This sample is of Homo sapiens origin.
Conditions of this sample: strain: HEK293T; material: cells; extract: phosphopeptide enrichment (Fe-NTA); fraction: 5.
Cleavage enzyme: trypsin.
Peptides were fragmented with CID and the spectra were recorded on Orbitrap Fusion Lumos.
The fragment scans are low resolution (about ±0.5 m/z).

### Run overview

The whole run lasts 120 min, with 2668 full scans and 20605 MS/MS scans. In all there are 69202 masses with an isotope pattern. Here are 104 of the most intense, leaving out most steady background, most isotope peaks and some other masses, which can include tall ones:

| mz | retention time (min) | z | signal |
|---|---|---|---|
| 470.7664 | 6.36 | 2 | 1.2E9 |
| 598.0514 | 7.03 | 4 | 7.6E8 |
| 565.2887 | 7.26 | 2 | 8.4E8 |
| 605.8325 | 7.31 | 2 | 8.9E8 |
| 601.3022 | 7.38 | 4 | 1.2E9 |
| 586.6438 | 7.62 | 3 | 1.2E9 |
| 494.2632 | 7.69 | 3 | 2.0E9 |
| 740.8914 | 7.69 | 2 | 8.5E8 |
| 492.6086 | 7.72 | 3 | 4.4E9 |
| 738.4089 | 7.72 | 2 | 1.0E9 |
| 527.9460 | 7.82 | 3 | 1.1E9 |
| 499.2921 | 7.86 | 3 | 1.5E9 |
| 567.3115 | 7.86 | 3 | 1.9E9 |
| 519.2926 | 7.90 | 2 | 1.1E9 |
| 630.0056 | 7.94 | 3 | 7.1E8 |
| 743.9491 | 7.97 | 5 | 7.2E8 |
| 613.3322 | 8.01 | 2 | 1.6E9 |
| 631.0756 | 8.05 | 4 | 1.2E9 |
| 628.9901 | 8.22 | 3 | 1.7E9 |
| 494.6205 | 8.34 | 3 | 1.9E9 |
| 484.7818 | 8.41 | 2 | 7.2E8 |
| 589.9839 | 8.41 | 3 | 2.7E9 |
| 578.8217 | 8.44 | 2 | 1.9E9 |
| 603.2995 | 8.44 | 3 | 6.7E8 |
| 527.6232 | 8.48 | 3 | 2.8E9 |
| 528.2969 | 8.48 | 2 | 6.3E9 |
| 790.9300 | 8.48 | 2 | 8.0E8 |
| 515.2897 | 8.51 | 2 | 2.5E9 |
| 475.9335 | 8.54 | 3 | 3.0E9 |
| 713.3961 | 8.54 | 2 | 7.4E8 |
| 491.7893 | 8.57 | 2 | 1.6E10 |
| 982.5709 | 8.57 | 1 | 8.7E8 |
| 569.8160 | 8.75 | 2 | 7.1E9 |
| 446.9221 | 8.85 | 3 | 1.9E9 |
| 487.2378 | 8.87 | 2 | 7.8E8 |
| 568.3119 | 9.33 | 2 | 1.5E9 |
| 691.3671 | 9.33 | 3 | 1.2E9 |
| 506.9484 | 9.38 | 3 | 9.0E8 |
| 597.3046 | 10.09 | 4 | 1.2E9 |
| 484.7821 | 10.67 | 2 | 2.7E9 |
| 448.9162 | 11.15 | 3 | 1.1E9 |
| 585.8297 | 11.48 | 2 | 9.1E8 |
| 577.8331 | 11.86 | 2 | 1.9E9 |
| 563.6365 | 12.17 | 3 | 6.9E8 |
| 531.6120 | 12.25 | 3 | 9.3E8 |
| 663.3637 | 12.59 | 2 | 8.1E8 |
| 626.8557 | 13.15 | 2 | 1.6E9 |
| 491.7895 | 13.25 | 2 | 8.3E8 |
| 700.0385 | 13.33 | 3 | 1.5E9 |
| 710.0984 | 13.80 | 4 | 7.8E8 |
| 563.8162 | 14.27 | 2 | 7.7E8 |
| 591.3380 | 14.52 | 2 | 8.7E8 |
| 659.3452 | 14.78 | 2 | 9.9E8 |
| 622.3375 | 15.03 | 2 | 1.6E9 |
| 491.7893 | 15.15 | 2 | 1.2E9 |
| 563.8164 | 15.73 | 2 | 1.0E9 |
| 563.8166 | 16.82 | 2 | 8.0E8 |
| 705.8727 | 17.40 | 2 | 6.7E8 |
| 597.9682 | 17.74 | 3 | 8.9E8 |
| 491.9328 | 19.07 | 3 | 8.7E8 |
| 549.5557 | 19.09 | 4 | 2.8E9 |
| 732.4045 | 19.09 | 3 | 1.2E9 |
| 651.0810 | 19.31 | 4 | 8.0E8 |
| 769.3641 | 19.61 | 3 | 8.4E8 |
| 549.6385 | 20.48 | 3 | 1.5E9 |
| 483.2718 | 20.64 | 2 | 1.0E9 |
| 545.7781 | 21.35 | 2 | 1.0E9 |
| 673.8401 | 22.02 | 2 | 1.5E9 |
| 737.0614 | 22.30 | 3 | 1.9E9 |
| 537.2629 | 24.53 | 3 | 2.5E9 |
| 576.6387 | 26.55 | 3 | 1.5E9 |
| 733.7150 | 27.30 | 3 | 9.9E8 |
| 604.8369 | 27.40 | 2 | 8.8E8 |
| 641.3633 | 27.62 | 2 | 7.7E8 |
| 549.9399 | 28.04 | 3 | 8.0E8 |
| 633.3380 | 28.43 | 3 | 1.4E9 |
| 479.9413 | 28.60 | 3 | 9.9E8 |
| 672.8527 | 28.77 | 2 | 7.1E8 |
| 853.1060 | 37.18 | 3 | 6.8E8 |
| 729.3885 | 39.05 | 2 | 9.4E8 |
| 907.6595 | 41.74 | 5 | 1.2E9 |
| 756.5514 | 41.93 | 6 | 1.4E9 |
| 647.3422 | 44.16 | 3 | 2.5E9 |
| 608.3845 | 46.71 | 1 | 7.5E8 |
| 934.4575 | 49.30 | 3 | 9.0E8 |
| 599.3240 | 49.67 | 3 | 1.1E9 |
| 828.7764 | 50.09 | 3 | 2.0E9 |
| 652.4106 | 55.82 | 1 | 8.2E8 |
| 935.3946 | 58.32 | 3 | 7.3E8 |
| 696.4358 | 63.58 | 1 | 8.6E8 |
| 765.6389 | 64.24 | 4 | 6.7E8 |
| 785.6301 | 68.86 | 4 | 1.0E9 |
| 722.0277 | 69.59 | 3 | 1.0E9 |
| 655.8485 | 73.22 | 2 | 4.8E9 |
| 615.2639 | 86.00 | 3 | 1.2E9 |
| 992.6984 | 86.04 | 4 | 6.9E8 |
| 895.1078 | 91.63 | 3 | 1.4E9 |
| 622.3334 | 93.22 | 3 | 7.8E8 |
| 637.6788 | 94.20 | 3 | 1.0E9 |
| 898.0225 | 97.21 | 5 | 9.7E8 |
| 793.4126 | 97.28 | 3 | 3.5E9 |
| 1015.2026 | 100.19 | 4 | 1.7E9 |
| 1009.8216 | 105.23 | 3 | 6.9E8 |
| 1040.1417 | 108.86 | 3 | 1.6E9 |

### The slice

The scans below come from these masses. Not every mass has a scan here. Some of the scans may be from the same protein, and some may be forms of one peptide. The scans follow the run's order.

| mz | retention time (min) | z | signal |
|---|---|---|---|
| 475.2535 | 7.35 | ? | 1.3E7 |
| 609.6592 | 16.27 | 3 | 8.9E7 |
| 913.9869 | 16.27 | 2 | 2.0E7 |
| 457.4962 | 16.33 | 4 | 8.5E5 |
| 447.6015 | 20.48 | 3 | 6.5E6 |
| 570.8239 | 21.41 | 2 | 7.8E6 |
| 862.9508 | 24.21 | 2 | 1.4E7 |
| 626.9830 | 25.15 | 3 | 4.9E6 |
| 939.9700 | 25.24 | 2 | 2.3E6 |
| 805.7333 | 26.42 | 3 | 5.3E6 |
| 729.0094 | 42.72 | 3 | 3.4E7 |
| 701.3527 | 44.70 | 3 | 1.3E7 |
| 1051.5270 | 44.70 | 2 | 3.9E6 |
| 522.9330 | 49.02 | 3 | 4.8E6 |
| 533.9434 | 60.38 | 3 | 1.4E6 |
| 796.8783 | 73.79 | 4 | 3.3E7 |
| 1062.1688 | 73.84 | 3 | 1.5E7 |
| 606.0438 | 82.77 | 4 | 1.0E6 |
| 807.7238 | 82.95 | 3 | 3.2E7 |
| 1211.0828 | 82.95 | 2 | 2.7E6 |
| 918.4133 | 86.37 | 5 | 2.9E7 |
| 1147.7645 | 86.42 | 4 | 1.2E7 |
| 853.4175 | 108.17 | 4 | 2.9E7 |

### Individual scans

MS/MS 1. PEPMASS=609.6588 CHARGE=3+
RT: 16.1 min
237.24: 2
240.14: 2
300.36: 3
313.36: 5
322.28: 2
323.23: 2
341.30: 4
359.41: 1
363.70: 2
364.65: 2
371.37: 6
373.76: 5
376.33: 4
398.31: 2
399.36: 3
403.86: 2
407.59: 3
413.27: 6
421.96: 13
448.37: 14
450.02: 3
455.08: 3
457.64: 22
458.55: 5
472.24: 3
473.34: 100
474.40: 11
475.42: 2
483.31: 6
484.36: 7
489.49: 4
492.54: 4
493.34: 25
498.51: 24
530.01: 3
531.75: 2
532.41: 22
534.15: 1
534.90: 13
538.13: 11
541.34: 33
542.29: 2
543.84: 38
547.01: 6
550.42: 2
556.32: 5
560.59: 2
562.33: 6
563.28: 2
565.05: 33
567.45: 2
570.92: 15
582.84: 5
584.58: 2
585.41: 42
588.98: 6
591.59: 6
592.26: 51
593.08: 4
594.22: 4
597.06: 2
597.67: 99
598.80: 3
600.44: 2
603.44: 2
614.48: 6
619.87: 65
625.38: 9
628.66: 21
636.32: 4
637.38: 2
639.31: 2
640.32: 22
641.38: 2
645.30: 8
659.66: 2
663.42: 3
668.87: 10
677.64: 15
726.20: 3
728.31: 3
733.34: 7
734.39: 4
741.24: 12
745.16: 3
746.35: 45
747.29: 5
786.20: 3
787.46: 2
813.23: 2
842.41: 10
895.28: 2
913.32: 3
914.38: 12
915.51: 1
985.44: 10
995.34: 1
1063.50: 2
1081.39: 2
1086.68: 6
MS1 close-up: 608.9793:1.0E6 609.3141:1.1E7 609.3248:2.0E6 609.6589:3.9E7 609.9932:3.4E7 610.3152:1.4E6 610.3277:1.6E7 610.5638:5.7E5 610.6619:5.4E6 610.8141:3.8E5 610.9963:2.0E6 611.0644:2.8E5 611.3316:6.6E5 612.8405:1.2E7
Peak labels: 376.33: y1 +K[TMT6plex]; 473.34: y2 +P; 640.32: y3 +S[Phospho]; 741.24: y4 +T; 842.41: y5 +T; 913.32: y6 +A; 541.34: y8^2 +PA; 592.26: y9^2 +T; 645.30: b5; 746.35: b6 +T; 914.38: b8 +PA; 985.44: b9 +A; 493.34: b9^2; 1086.68: b10 +T; 543.84: b10^2; 532.41: y8-H2O^2; 556.32: b4-H2O; 534.90: b10-H2O^2; 585.41: b11-H2O^2; 421.96: y5^2 or b7^2; 457.64: b8^2 or y6^2; 628.66: b12-H3PO4^2 or y11-H3PO4^2; 668.87: b12-H2O^2 or y11-H2O^2; 474.40: y2 isotope; 641.38: y3 isotope; 747.29: b6 isotope; 915.51: b8 isotope
Potential peptides:
  [TMT6plex]-AATTATPAATTS[Phospho]PK[TMT6plex], probability 95%
From: Ras-responsive element-binding protein 1 (RREB1, Q92766)

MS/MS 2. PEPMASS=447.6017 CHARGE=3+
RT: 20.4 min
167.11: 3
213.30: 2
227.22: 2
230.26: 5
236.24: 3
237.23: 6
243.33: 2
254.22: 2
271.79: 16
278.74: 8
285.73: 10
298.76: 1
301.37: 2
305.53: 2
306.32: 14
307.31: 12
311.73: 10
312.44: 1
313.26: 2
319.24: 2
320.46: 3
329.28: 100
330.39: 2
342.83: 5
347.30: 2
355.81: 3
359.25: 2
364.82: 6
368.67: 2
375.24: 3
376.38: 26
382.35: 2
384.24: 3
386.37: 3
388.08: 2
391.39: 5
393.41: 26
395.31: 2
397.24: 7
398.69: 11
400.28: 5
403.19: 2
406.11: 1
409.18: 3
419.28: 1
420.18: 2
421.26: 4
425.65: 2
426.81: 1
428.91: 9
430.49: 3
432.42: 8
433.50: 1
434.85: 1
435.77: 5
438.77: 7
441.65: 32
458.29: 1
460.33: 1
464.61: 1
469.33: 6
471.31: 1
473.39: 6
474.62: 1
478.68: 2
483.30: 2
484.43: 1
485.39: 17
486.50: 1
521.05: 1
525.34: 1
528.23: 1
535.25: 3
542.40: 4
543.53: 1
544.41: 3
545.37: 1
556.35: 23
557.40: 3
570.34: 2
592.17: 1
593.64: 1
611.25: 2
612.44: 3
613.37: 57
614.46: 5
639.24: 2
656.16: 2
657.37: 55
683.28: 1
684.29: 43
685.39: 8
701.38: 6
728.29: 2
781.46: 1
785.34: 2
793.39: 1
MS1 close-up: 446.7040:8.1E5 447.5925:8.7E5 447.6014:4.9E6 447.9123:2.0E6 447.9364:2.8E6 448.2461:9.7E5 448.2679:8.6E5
Peak labels: 376.38: y1 +K[TMT6plex]; 473.39: y2 +P; 542.40: y3 +S[Dehydrated]; 271.79: y3^2; 657.37: y4 +D; 329.28: y4^2; 728.29: y5 +A; 364.82: y5^2; 785.34: y6 +G; 393.41: y6^2; 428.91: y7^2 +A; 485.39: b3 +[TMT6plex]-ALA; 556.35: b4 +A; 278.74: b4^2; 613.37: b5 +G; 684.29: b6 +A; 386.37: a2; 441.65: prec-H2O^3; 486.50: b3 isotope; 543.53: y3 isotope; 557.40: b4 isotope; 614.46: b5 isotope; 685.39: b6 isotope
Potential peptides:
  [TMT6plex]-ALAAGADS[Dehydrated]PK[TMT6plex], probability 90%
From: TBC1 domain family member 10B (TBC1D10B, Q4KMP7)

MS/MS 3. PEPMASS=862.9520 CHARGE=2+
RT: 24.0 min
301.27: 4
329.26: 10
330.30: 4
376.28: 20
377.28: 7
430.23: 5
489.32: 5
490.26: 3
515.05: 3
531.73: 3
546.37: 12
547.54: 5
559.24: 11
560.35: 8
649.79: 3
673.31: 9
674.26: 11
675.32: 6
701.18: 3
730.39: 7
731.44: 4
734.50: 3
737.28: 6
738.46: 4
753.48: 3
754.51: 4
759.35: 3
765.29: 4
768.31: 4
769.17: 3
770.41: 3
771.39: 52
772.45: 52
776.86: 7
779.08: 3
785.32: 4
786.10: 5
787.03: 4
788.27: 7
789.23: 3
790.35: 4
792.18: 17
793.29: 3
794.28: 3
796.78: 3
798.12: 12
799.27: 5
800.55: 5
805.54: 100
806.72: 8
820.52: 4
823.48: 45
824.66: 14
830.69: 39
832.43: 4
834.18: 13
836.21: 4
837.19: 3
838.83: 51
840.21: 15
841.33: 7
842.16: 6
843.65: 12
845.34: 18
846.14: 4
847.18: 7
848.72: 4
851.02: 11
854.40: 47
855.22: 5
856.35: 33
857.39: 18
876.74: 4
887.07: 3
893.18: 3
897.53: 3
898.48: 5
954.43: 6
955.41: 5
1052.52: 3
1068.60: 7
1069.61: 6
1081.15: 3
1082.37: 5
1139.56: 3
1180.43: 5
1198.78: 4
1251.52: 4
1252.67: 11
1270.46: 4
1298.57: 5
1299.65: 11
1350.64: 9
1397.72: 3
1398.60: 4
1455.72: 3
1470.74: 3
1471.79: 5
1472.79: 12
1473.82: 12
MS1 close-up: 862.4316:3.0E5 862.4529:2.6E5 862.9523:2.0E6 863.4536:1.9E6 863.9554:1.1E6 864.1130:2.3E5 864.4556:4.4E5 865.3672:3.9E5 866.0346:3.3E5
Peak labels: 376.28: y1 +K[TMT6plex]; 489.32: y2 +I; 546.37: y3 +G; 674.26: y4 +Q; 771.39: y5 +P; 1052.52: y8 +GGS[Phospho]; 329.26: b1 +[TMT6plex]-V; 430.23: b2 +T; 559.24: b3 +E; 673.31: b4 +N; 730.39: b5 +G; 753.48: y5-H2O; 840.21: y6-H3PO4; 897.53: y7-H3PO4; 1068.60: y9-H3PO4; 1298.57: y11-H3PO4; 770.41: b6-NH3; 856.35: b7-H3PO4; 1251.52: b11-H3PO4; 301.27: a1; 377.28: y1 isotope; 547.54: y3 isotope; 675.32: y4 isotope; 731.44: b5 isotope; 841.33: y6-H3PO4 isotope; 857.39: b7-H3PO4 isotope; 1069.61: y9-H3PO4 isotope
Potential peptides:
  [TMT6plex]-VTENGGS[Phospho]PQGIK[TMT6plex], probability 99%
From: Ras-responsive element-binding protein 1 (RREB1, Q92766)

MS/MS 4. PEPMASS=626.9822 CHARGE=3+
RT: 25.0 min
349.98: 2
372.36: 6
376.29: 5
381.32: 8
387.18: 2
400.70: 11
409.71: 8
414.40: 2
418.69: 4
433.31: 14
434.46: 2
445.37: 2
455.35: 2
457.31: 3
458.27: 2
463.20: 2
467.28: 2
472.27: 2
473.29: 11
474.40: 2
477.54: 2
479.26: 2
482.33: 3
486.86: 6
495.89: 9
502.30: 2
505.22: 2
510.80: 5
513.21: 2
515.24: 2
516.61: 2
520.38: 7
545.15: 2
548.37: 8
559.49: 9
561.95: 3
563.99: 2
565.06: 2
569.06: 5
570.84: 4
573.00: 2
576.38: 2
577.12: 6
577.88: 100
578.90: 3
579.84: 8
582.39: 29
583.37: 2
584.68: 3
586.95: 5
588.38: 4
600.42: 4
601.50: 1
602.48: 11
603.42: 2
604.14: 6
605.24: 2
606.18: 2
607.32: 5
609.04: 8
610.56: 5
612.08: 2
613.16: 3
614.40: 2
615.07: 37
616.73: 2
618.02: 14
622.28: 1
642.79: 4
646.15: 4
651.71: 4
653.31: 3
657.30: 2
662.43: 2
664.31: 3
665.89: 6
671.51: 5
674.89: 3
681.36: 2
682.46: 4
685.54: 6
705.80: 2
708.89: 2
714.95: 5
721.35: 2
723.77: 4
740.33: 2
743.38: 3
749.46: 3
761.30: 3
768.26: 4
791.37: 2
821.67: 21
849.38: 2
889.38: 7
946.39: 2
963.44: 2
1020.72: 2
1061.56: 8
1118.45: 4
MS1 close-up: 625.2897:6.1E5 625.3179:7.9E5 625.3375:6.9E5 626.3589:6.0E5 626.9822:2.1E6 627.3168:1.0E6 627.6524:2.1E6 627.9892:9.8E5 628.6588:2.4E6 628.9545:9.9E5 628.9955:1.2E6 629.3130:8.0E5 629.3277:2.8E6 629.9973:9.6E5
Peak labels: 376.29: y1 +K[TMT6plex]; 433.31: y2 +G; 520.38: y3 +S; 664.31: y5 +SG; 495.89: y9^2; 579.84: y11^2 +PA; 457.31: b3 +[TMT6plex]-GLG; 721.35: b5 +PS[Phospho]; 889.38: b7 +PA; 1118.45: b10 +GDG; 559.49: b11-H3PO4^2 or y4-H2O; 434.46: y2 isotope
Potential peptides:
  [TMT6plex]-GLGPS[Phospho]PAGDGPSGSGK[TMT6plex], probability 99%
From: Bcl2-associated agonist of cell death (BAD, Q92934)

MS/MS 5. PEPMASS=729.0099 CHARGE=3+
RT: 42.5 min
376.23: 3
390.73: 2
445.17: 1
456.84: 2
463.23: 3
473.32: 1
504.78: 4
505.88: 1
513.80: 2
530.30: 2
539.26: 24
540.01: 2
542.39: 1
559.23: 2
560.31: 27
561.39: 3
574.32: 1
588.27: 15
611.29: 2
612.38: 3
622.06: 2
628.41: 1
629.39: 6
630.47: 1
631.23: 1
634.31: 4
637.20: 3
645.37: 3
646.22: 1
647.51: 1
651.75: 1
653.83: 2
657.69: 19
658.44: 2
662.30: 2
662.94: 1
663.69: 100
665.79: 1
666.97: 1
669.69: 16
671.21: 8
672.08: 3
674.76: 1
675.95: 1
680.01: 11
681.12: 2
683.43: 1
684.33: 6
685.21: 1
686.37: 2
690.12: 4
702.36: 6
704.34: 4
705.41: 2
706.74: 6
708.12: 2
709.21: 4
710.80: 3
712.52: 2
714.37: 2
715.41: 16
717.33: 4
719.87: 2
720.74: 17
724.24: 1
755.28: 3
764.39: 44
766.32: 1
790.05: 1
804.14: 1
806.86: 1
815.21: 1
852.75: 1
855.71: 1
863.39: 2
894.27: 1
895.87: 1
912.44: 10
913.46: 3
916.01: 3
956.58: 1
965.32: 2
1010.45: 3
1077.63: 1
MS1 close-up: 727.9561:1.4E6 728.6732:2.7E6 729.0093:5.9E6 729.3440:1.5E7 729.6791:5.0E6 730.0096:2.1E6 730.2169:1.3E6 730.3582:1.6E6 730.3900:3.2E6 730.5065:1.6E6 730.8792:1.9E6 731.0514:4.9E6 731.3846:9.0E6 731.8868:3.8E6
Peak labels: 376.23: y1 +K[TMT6plex]; 463.23: y2 +S; 560.31: y3 +P; 1010.45: y7; 710.80: y10^2 +SRS[Phospho]; 637.20: b3 +[TMT6plex]-FME; 504.78: b6^2 +QSR; 588.27: b7^2 +S[Phospho]; 680.01: b9^2 +PS; 629.39: y4-H3PO4; 912.44: y7-H3PO4; 539.26: b7-H3PO4^2; 671.21: b9-H2O^2; 720.74: b10-H2O^2; 764.39: b11-H3PO4^2; 561.39: y3 isotope; 630.47: y4-H3PO4 isotope
Potential peptides:
  [TMT6plex]-FMEQSRS[Phospho]PSVS[Phospho]PSK[TMT6plex], probability 65%
  [TMT6plex]-FMEQSRS[Phospho]PS[Phospho]VSPSK[TMT6plex], probability 30%
From: Syndetin (VPS50, Q96JG6)

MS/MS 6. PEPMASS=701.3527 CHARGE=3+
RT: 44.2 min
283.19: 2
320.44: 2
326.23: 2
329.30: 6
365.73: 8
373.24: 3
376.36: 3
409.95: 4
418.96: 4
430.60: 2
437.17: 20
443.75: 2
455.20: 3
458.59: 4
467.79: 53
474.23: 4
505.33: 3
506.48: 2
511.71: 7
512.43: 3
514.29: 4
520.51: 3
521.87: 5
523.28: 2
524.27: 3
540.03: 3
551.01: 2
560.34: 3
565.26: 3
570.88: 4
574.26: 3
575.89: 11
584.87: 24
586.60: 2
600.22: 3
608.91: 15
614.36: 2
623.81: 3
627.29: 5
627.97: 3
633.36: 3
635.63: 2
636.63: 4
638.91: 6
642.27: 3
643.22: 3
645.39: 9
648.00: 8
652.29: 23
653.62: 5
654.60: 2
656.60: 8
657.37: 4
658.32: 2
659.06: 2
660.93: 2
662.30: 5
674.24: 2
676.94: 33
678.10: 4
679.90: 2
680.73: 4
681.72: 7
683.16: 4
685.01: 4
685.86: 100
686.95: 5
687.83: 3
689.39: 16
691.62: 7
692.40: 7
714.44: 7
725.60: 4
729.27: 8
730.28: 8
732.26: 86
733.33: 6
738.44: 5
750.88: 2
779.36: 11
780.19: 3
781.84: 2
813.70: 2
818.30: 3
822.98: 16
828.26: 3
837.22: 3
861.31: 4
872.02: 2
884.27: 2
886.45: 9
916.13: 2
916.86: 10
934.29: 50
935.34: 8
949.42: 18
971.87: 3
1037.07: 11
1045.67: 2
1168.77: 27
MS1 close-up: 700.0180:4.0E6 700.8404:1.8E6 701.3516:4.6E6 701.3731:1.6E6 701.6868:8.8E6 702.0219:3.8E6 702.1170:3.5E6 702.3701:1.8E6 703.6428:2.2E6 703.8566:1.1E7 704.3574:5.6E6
Peak labels: 373.24: y3 +PTR; 934.29: y8; 467.79: y8^2; 608.91: y11^2 +PGQ; 685.86: y13^2 +PG; 729.27: y14^2 +S; 574.26: b4; 645.39: b5 +A; 732.26: b6 +S; 886.45: b8 +PG; 1168.77: b11 +PGQ; 584.87: b11^2; 642.27: y6-H3PO4; 676.94: y13-H2O^2; 575.89: b11-H2O^2; 733.33: b6 isotope; 935.34: y8 isotope
Potential peptides:
  [TMT6plex]-SLGSASPGPGQPPLSS[Phospho]PTR, probability 90%
From: Palmitoyltransferase ZDHHC5 (ZDHHC5, Q9C0B5)

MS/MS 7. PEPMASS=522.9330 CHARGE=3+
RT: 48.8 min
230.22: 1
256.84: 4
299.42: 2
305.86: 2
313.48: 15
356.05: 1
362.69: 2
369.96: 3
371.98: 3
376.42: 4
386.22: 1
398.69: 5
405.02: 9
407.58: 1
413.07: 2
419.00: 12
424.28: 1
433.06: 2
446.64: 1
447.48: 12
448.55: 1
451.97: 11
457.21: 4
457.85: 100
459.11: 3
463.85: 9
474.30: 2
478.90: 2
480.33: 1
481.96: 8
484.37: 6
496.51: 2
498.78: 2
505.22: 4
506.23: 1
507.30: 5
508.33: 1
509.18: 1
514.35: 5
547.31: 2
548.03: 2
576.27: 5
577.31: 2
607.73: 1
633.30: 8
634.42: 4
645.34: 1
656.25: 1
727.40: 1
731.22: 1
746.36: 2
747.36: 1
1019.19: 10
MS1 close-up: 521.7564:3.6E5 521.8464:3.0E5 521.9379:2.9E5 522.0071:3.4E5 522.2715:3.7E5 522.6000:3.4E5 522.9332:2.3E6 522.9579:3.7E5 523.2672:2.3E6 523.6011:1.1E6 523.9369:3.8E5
Peak labels: 376.42: y1 +K[TMT6plex]; 507.30: y2 +M; 305.86: b3^2 +[TMT6plex]-RGS[Phospho]; 419.00: b5^2 +LL; 447.48: b6^2 +G; 576.27: y3-H3PO4; 633.30: y4-H3PO4; 746.36: y5-H3PO4; 256.84: b3-H3PO4^2; 313.48: b4-H3PO4^2; 369.96: b5-H3PO4^2; 481.96: b7-H3PO4^2; 547.31: b8-H3PO4^2; 508.33: y2 isotope; 577.31: y3-H3PO4 isotope; 634.42: y4-H3PO4 isotope; 747.36: y5-H3PO4 isotope
Potential peptides:
  [TMT6plex]-RGS[Phospho]LLGS[Phospho]MK[TMT6plex], probability 99%
From: Junctophilin-1 (JPH1, Q9HDC5)

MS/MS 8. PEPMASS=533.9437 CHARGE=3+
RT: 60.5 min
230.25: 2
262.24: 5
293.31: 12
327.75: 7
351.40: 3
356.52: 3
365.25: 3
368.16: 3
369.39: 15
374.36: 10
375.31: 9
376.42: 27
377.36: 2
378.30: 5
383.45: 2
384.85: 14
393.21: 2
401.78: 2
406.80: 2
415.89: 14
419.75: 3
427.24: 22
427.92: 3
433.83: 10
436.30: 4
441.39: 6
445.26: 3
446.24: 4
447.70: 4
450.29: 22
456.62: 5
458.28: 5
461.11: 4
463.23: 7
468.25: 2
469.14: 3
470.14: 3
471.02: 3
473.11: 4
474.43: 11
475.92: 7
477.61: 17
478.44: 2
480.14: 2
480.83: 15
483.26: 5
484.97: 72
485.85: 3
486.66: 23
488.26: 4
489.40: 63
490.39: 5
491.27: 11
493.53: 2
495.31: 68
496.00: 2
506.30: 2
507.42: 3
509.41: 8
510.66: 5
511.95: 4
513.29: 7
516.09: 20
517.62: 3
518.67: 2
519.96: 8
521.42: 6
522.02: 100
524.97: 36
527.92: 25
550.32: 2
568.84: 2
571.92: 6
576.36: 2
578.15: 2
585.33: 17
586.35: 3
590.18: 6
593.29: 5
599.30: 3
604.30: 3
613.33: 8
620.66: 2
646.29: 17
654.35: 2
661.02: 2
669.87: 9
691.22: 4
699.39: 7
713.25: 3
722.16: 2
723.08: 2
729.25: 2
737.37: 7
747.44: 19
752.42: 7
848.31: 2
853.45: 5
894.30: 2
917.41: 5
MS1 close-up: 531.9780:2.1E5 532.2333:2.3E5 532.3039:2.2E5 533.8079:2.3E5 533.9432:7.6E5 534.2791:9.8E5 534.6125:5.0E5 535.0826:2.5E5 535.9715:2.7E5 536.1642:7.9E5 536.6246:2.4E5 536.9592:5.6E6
Peak labels: 262.24: y2 +SR; 488.26: y4 +IL; 585.33: y5 +P; 293.31: y5^2; 752.42: y6 +S[Phospho]; 853.45: y7 +T; 427.24: y7^2; 477.61: y8^2 +T; 446.24: b2 +[TMT6plex]-TD; 646.29: b4 +SL; 747.44: b5 +T; 374.36: b5^2; 613.33: b9^2; 669.87: b10^2 +L; 654.35: y6-H3PO4; 415.89: b6-H2O^2; 527.92: prec-H2O^3
Potential peptides:
  [TMT6plex]-TDSLTTS[Phospho]PILSR, probability 98%
From: Protein inturned (INTU, Q9ULD6)

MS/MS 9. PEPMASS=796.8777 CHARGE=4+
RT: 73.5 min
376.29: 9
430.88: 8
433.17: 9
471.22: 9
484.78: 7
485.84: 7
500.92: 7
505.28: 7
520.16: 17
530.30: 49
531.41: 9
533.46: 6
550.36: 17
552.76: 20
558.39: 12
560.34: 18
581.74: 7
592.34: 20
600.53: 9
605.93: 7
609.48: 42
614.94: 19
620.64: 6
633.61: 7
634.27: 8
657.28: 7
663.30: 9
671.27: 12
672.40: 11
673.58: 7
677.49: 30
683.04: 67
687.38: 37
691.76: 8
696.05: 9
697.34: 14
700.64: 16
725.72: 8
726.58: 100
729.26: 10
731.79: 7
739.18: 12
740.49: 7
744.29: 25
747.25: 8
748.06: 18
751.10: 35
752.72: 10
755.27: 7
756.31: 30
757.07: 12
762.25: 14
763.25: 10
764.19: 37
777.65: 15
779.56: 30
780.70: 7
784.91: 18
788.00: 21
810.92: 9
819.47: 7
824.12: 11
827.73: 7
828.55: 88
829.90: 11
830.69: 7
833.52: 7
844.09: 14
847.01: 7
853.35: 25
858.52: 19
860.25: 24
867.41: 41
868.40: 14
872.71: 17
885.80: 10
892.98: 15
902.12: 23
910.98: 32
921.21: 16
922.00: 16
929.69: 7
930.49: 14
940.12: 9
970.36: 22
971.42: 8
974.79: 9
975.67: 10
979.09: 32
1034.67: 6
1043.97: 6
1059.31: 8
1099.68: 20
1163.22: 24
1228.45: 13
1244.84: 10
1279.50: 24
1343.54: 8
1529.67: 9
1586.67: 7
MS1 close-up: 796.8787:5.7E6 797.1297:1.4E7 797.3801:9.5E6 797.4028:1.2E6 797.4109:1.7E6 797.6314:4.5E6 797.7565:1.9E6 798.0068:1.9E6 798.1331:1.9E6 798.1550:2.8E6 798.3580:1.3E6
Peak labels: 376.29: y1 +K[TMT6plex]; 433.17: y2 +G; 530.30: y3 +P; 697.34: y4 +S[Phospho]; 860.25: y5 +Y; 430.88: y5^2; 609.48: y6^2 +K[TMT6plex]; 683.04: y7^2 +F; 726.58: y8^2 +S; 828.55: y10^2 +GF; 892.98: y11^2 +E; 979.09: y13^2 +DG; 1043.97: y14^2 +E; 696.05: y14^3; 739.18: y15^3 +E; 833.52: y18^3 +GPE; 471.22: b3 +[TMT6plex]-GPS; 558.39: b4 +S; 687.38: b5 +E; 744.29: b6 +G; 970.36: b8 +PE; 1228.45: b10 +EE; 1343.54: b11 +D; 700.64: b12^2 +G; 1529.67: b13 +E; 1586.67: b14 +G; 867.41: b15^2 +F; 910.98: b16^2 +S; 1163.22: b18^2 +FK[TMT6plex]; 1244.84: b19^2 +Y; 762.25: y5-H3PO4; 677.49: y8-H3PO4^2; 751.10: y9-H3PO4^2; 779.56: y10-H3PO4^2; 1034.67: y14-H2O^2; 1059.31: y15-H3PO4^2; 691.76: b12-H2O^2; 756.31: b13-H2O^2; 784.91: b14-H2O^2; 858.52: b15-H2O^2; 614.94: y12^3 or b10^2; 531.41: y3 isotope; 971.42: b8 isotope
Potential peptides:
  [TMT6plex]-GPSSEGPEEEDGEGFSFK[TMT6plex]YS[Phospho]PGK[TMT6plex], probability 99%
From: Matrix-remodeling-associated protein 7 (MXRA7, P84157)

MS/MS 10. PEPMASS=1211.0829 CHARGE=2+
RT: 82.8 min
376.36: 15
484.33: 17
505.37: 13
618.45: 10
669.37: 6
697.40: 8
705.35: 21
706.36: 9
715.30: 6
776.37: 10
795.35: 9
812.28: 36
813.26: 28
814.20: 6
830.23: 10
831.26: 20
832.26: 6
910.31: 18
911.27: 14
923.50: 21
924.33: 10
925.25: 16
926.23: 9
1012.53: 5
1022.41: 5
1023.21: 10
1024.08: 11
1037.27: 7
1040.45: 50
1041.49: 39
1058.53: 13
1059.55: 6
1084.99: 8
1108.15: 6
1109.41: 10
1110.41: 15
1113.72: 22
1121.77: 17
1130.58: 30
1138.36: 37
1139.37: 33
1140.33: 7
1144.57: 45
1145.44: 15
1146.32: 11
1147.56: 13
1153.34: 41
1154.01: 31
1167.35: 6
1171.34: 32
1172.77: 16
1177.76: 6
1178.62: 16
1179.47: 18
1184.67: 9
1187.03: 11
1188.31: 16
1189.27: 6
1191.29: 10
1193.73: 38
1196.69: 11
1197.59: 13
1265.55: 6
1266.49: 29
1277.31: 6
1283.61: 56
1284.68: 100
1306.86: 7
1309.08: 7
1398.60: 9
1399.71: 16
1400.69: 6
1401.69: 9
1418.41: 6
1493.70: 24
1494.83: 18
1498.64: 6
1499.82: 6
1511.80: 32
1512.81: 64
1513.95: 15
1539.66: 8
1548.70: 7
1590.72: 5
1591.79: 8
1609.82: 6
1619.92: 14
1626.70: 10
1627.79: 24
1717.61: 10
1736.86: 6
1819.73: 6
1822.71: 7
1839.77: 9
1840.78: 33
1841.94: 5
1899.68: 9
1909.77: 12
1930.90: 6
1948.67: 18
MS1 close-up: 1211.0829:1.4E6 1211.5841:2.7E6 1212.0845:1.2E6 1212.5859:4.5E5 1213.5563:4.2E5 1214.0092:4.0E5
Peak labels: 376.36: y1 +K[TMT6plex]; 505.37: y2 +E; 618.45: y3 +I; 705.35: y4 +S; 776.37: y5 +A; 923.50: y6 +F; 1109.41: y8 +GE; 1196.69: y9 +S; 1283.61: y10 +S; 1398.60: y11 +D; 1511.80: y12 +L; 1626.70: y13 +D; 1839.77: y16 +GGV; 795.35: b6; 910.31: b7 +D; 1138.36: b9 +LD; 1498.64: b13; 1178.62: y9-H2O; 1265.55: y10-H2O; 1493.70: y12-H2O; 1609.82: y13-NH3; 484.33: b3-H3PO4; 697.40: b6-H3PO4; 812.28: b7-H3PO4; 1040.45: b9-H3PO4; 1899.68: b17-NH3; 706.36: y4 isotope; 911.27: b7 isotope; 924.33: y6 isotope; 1041.49: b9-H3PO4 isotope; 1139.37: b9 isotope; 1494.83: y12-H2O isotope; 1499.82: b13 isotope
Potential peptides:
  [TMT6plex]-ANS[Phospho]GGVDLDSSGEFASIEK[TMT6plex], probability 99%
From: Ras-responsive element-binding protein 1 (RREB1, Q92766)

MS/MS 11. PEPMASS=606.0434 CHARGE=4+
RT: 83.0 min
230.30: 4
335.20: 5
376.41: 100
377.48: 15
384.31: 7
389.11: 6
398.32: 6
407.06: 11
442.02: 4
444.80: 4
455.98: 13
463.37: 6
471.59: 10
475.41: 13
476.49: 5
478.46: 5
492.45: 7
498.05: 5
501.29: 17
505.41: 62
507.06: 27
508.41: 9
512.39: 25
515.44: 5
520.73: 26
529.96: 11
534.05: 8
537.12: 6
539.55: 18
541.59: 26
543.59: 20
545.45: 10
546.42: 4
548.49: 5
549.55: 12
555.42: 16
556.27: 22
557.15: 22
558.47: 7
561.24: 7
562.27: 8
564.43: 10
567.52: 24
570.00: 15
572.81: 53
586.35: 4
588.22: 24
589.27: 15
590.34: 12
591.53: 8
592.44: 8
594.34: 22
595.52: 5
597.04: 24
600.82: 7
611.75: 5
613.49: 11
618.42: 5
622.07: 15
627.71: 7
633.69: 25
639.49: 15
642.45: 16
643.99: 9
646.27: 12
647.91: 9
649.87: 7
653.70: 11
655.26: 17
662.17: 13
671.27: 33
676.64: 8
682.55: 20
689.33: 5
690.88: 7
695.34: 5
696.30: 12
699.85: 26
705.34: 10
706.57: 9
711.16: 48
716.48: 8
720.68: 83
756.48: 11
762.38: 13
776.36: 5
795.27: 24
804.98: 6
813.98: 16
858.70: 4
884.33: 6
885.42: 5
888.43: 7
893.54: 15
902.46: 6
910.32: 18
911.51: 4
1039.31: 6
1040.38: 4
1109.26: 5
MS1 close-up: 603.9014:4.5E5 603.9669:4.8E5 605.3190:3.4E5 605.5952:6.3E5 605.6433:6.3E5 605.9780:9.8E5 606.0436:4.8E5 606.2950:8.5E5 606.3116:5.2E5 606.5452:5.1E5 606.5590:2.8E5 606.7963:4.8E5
The same neutral mass as scan 10, at another charge and at about the same time. Shared peaks include that scan's b6, b7, y1, y2, y3, y4 and y5.
Peak labels: 376.41: y1 +K[TMT6plex]; 505.41: y2 +E; 618.42: y3 +I; 705.34: y4 +S; 776.36: y5 +A; 555.42: y8^2 +GEF; 642.45: y10^2 +SS; 699.85: y11^2 +D; 756.48: y12^2 +L; 813.98: y13^2 +D; 696.30: b5; 795.27: b6 +V; 910.32: b7 +D; 570.00: b9^2 +LD; 613.49: b10^2 +S; 902.46: b16^2; 520.73: b9-H3PO4^2; 647.91: b11-H2O^2; 377.48: y1 isotope; 911.51: b7 isotope
Potential peptides:
  [TMT6plex]-ANS[Phospho]GGVDLDSSGEFASIEK[TMT6plex], probability 99%
From: Ras-responsive element-binding protein 1 (RREB1, Q92766)

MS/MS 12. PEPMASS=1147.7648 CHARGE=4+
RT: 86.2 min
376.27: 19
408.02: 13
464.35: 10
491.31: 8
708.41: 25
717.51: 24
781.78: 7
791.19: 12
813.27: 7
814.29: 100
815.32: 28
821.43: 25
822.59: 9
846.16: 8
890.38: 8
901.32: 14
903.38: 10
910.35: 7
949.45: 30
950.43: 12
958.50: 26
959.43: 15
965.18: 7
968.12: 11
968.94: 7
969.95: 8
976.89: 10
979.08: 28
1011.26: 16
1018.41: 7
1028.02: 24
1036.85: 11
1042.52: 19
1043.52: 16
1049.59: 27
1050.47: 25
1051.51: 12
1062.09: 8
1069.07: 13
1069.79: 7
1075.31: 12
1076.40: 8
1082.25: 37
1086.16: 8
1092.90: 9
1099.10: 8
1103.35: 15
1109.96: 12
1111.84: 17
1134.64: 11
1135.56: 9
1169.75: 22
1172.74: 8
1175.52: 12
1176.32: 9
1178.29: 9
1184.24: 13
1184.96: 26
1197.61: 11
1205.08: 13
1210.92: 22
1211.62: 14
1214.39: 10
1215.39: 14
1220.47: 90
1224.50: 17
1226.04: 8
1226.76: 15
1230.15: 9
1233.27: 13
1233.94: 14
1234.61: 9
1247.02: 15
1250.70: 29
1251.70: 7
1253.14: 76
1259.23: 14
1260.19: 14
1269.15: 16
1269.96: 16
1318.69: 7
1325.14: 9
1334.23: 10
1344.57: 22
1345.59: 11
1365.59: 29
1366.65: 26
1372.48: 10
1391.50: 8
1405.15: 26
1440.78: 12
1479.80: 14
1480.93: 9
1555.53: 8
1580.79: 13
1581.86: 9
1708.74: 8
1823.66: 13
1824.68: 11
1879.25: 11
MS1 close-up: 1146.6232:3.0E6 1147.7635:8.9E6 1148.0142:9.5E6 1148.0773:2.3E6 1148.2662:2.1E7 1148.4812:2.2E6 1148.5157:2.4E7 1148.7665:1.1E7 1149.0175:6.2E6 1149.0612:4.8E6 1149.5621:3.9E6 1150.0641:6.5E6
Peak labels: 376.27: y1 +K[TMT6plex]; 491.31: y2 +D; 717.51: y4 +PE; 814.29: y5 +P; 901.32: y6 +S; 958.50: y7 +G; 1215.39: y9 +EQ; 1344.57: y10 +E; 1028.02: y16^2; 1169.75: y19^2 +PAD; 1205.08: y20^2 +A; 1233.94: y21^2 +G; 1269.15: y22^2 +A; 1318.69: y23^2 +V; 1440.78: y25^2 +DE; 1075.31: y28^3 +NTQ; 464.35: b2 +[TMT6plex]-FS; 708.41: b4 +PF; 821.43: b5 +L; 949.45: b6 +Q; 1250.70: b9 +TAE; 1365.59: b10 +D; 1479.80: b11 +N; 1580.79: b12 +T; 1708.74: b13 +Q; 1823.66: b14 +D; 1062.09: b17^2 +EVA; 1082.25: b28^3; 813.27: y13-H3PO4^2; 910.35: y15-H3PO4^2; 979.08: y16-H3PO4^2; 1220.47: y22-H3PO4^2; 1391.50: y25-H3PO4^2; 1334.23: y24-H3PO4^2 or b36-H3PO4^3; 815.32: y5 isotope; 822.59: b5 isotope; 950.43: b6 isotope; 959.43: y7 isotope; 1251.70: b9 isotope; 1345.59: y10 isotope; 1366.65: b10 isotope; 1480.93: b11 isotope; 1581.86: b12 isotope; 1824.68: b14 isotope
Potential peptides:
  [TMT6plex]-FSPFLQTAEDNTQDEVAGAPADHHGPS[Phospho]DEEQGSPPEDK[TMT6plex], probability 95%
From: Ras-responsive element-binding protein 1 (RREB1, Q92766)

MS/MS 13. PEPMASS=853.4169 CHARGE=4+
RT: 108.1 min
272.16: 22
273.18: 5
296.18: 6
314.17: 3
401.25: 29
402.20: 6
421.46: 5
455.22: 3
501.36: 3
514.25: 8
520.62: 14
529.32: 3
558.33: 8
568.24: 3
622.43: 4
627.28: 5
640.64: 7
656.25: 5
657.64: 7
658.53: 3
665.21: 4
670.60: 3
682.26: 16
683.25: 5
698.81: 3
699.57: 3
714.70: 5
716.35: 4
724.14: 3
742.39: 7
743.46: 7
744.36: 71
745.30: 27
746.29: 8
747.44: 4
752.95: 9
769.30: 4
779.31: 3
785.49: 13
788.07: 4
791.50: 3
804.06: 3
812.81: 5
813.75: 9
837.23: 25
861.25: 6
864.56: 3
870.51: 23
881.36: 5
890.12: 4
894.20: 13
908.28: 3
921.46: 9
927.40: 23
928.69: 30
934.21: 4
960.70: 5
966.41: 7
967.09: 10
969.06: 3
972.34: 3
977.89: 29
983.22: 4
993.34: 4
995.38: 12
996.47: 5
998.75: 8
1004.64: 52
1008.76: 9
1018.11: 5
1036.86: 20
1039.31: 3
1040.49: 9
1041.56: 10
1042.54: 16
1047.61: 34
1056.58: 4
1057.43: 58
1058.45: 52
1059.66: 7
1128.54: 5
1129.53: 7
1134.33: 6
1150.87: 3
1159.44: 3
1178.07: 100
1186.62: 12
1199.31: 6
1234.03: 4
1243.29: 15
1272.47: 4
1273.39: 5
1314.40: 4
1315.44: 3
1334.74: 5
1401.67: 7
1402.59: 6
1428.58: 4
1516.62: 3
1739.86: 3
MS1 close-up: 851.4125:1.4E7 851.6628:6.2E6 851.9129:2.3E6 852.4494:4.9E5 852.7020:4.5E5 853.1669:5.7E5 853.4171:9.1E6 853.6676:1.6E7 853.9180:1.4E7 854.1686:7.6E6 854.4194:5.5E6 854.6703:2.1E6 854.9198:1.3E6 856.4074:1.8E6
Peak labels: 272.16: y2 +PR; 401.25: y3 +E; 514.25: y4 +L; 627.28: y5 +L; 742.39: y6 +D; 870.51: y7 +Q; 927.40: y8 +G; 1040.49: y9 +L; 837.23: y15^2; 894.20: y16^2 +N; 1036.86: y19^2 +GDL; 501.36: b3 +[TMT6plex]-VTA; 558.33: b4 +G; 744.36: b5 +W; 928.69: b7 +PS; 1428.58: y13-H2O; 788.07: y15-H3PO4^2; 1128.54: y22-H3PO4^2; 1057.43: b8 or b18-H2O^2; 745.30: b5 isotope
Potential peptides:
  [TMT6plex]-VTAGWPSEPGQGDLNPES[Phospho]PAALGQDLLEPR, probability 99%
From: Ras-responsive element-binding protein 1 (RREB1, Q92766)

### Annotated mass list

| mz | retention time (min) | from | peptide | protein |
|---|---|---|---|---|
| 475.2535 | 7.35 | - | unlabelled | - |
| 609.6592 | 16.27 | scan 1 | [TMT6plex]-AATTATPAATTS[Phospho]PK[TMT6plex] | RREB1 |
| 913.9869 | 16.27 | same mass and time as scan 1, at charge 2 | [TMT6plex]-AATTATPAATTS[Phospho]PK[TMT6plex] | RREB1 |
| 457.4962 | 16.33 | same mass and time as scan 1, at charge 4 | [TMT6plex]-AATTATPAATTS[Phospho]PK[TMT6plex] | RREB1 |
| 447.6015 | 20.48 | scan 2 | [TMT6plex]-ALAAGADS[Dehydrated]PK[TMT6plex] | TBC1D10B |
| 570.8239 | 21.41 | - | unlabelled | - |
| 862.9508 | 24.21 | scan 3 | [TMT6plex]-VTENGGS[Phospho]PQGIK[TMT6plex] | RREB1 |
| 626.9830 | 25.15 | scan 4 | [TMT6plex]-GLGPS[Phospho]PAGDGPSGSGK[TMT6plex] | BAD |
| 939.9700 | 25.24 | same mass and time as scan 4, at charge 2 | [TMT6plex]-GLGPS[Phospho]PAGDGPSGSGK[TMT6plex] | BAD |
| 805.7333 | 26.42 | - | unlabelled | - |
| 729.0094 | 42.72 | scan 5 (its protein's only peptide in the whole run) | [TMT6plex]-FMEQSRS[Phospho]PSVS[Phospho]PSK[TMT6plex] (site uncertain) | VPS50 (rests on one peptide) |
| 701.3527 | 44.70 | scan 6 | [TMT6plex]-SLGSASPGPGQPPLSS[Phospho]PTR | ZDHHC5 |
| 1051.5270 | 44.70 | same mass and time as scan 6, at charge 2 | [TMT6plex]-SLGSASPGPGQPPLSS[Phospho]PTR | ZDHHC5 |
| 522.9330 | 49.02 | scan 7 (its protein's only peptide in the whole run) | [TMT6plex]-RGS[Phospho]LLGS[Phospho]MK[TMT6plex] | JPH1 (rests on one peptide) |
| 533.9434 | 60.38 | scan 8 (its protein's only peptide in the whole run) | [TMT6plex]-TDSLTTS[Phospho]PILSR | INTU (rests on one peptide) |
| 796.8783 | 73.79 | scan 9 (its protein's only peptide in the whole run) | [TMT6plex]-GPSSEGPEEEDGEGFSFK[TMT6plex]YS[Phospho]PGK[TMT6plex] | MXRA7 (rests on one peptide) |
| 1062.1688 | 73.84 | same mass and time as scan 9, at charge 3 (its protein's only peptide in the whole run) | [TMT6plex]-GPSSEGPEEEDGEGFSFK[TMT6plex]YS[Phospho]PGK[TMT6plex] | MXRA7 (rests on one peptide) |
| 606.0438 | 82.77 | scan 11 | [TMT6plex]-ANS[Phospho]GGVDLDSSGEFASIEK[TMT6plex] | RREB1 |
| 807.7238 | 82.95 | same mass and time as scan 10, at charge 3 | [TMT6plex]-ANS[Phospho]GGVDLDSSGEFASIEK[TMT6plex] | RREB1 |
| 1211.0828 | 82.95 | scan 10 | [TMT6plex]-ANS[Phospho]GGVDLDSSGEFASIEK[TMT6plex] | RREB1 |
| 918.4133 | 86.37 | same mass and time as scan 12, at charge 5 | [TMT6plex]-FSPFLQTAEDNTQDEVAGAPADHHGPS[Phospho]DEEQGSPPEDK[TMT6plex] | RREB1 |
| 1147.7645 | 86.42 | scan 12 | [TMT6plex]-FSPFLQTAEDNTQDEVAGAPADHHGPS[Phospho]DEEQGSPPEDK[TMT6plex] | RREB1 |
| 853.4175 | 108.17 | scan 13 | [TMT6plex]-VTAGWPSEPGQGDLNPES[Phospho]PAALGQDLLEPR | RREB1 |

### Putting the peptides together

- Scans 1, 3, 10, 11, 12 and 13: 5 peptides of Ras-responsive element-binding protein 1 (RREB1, Q92766). These scans cover residues 30-41, 1111-1124, 1165-1183, 1193-1230 and 1636-1665 of its 1687 residues.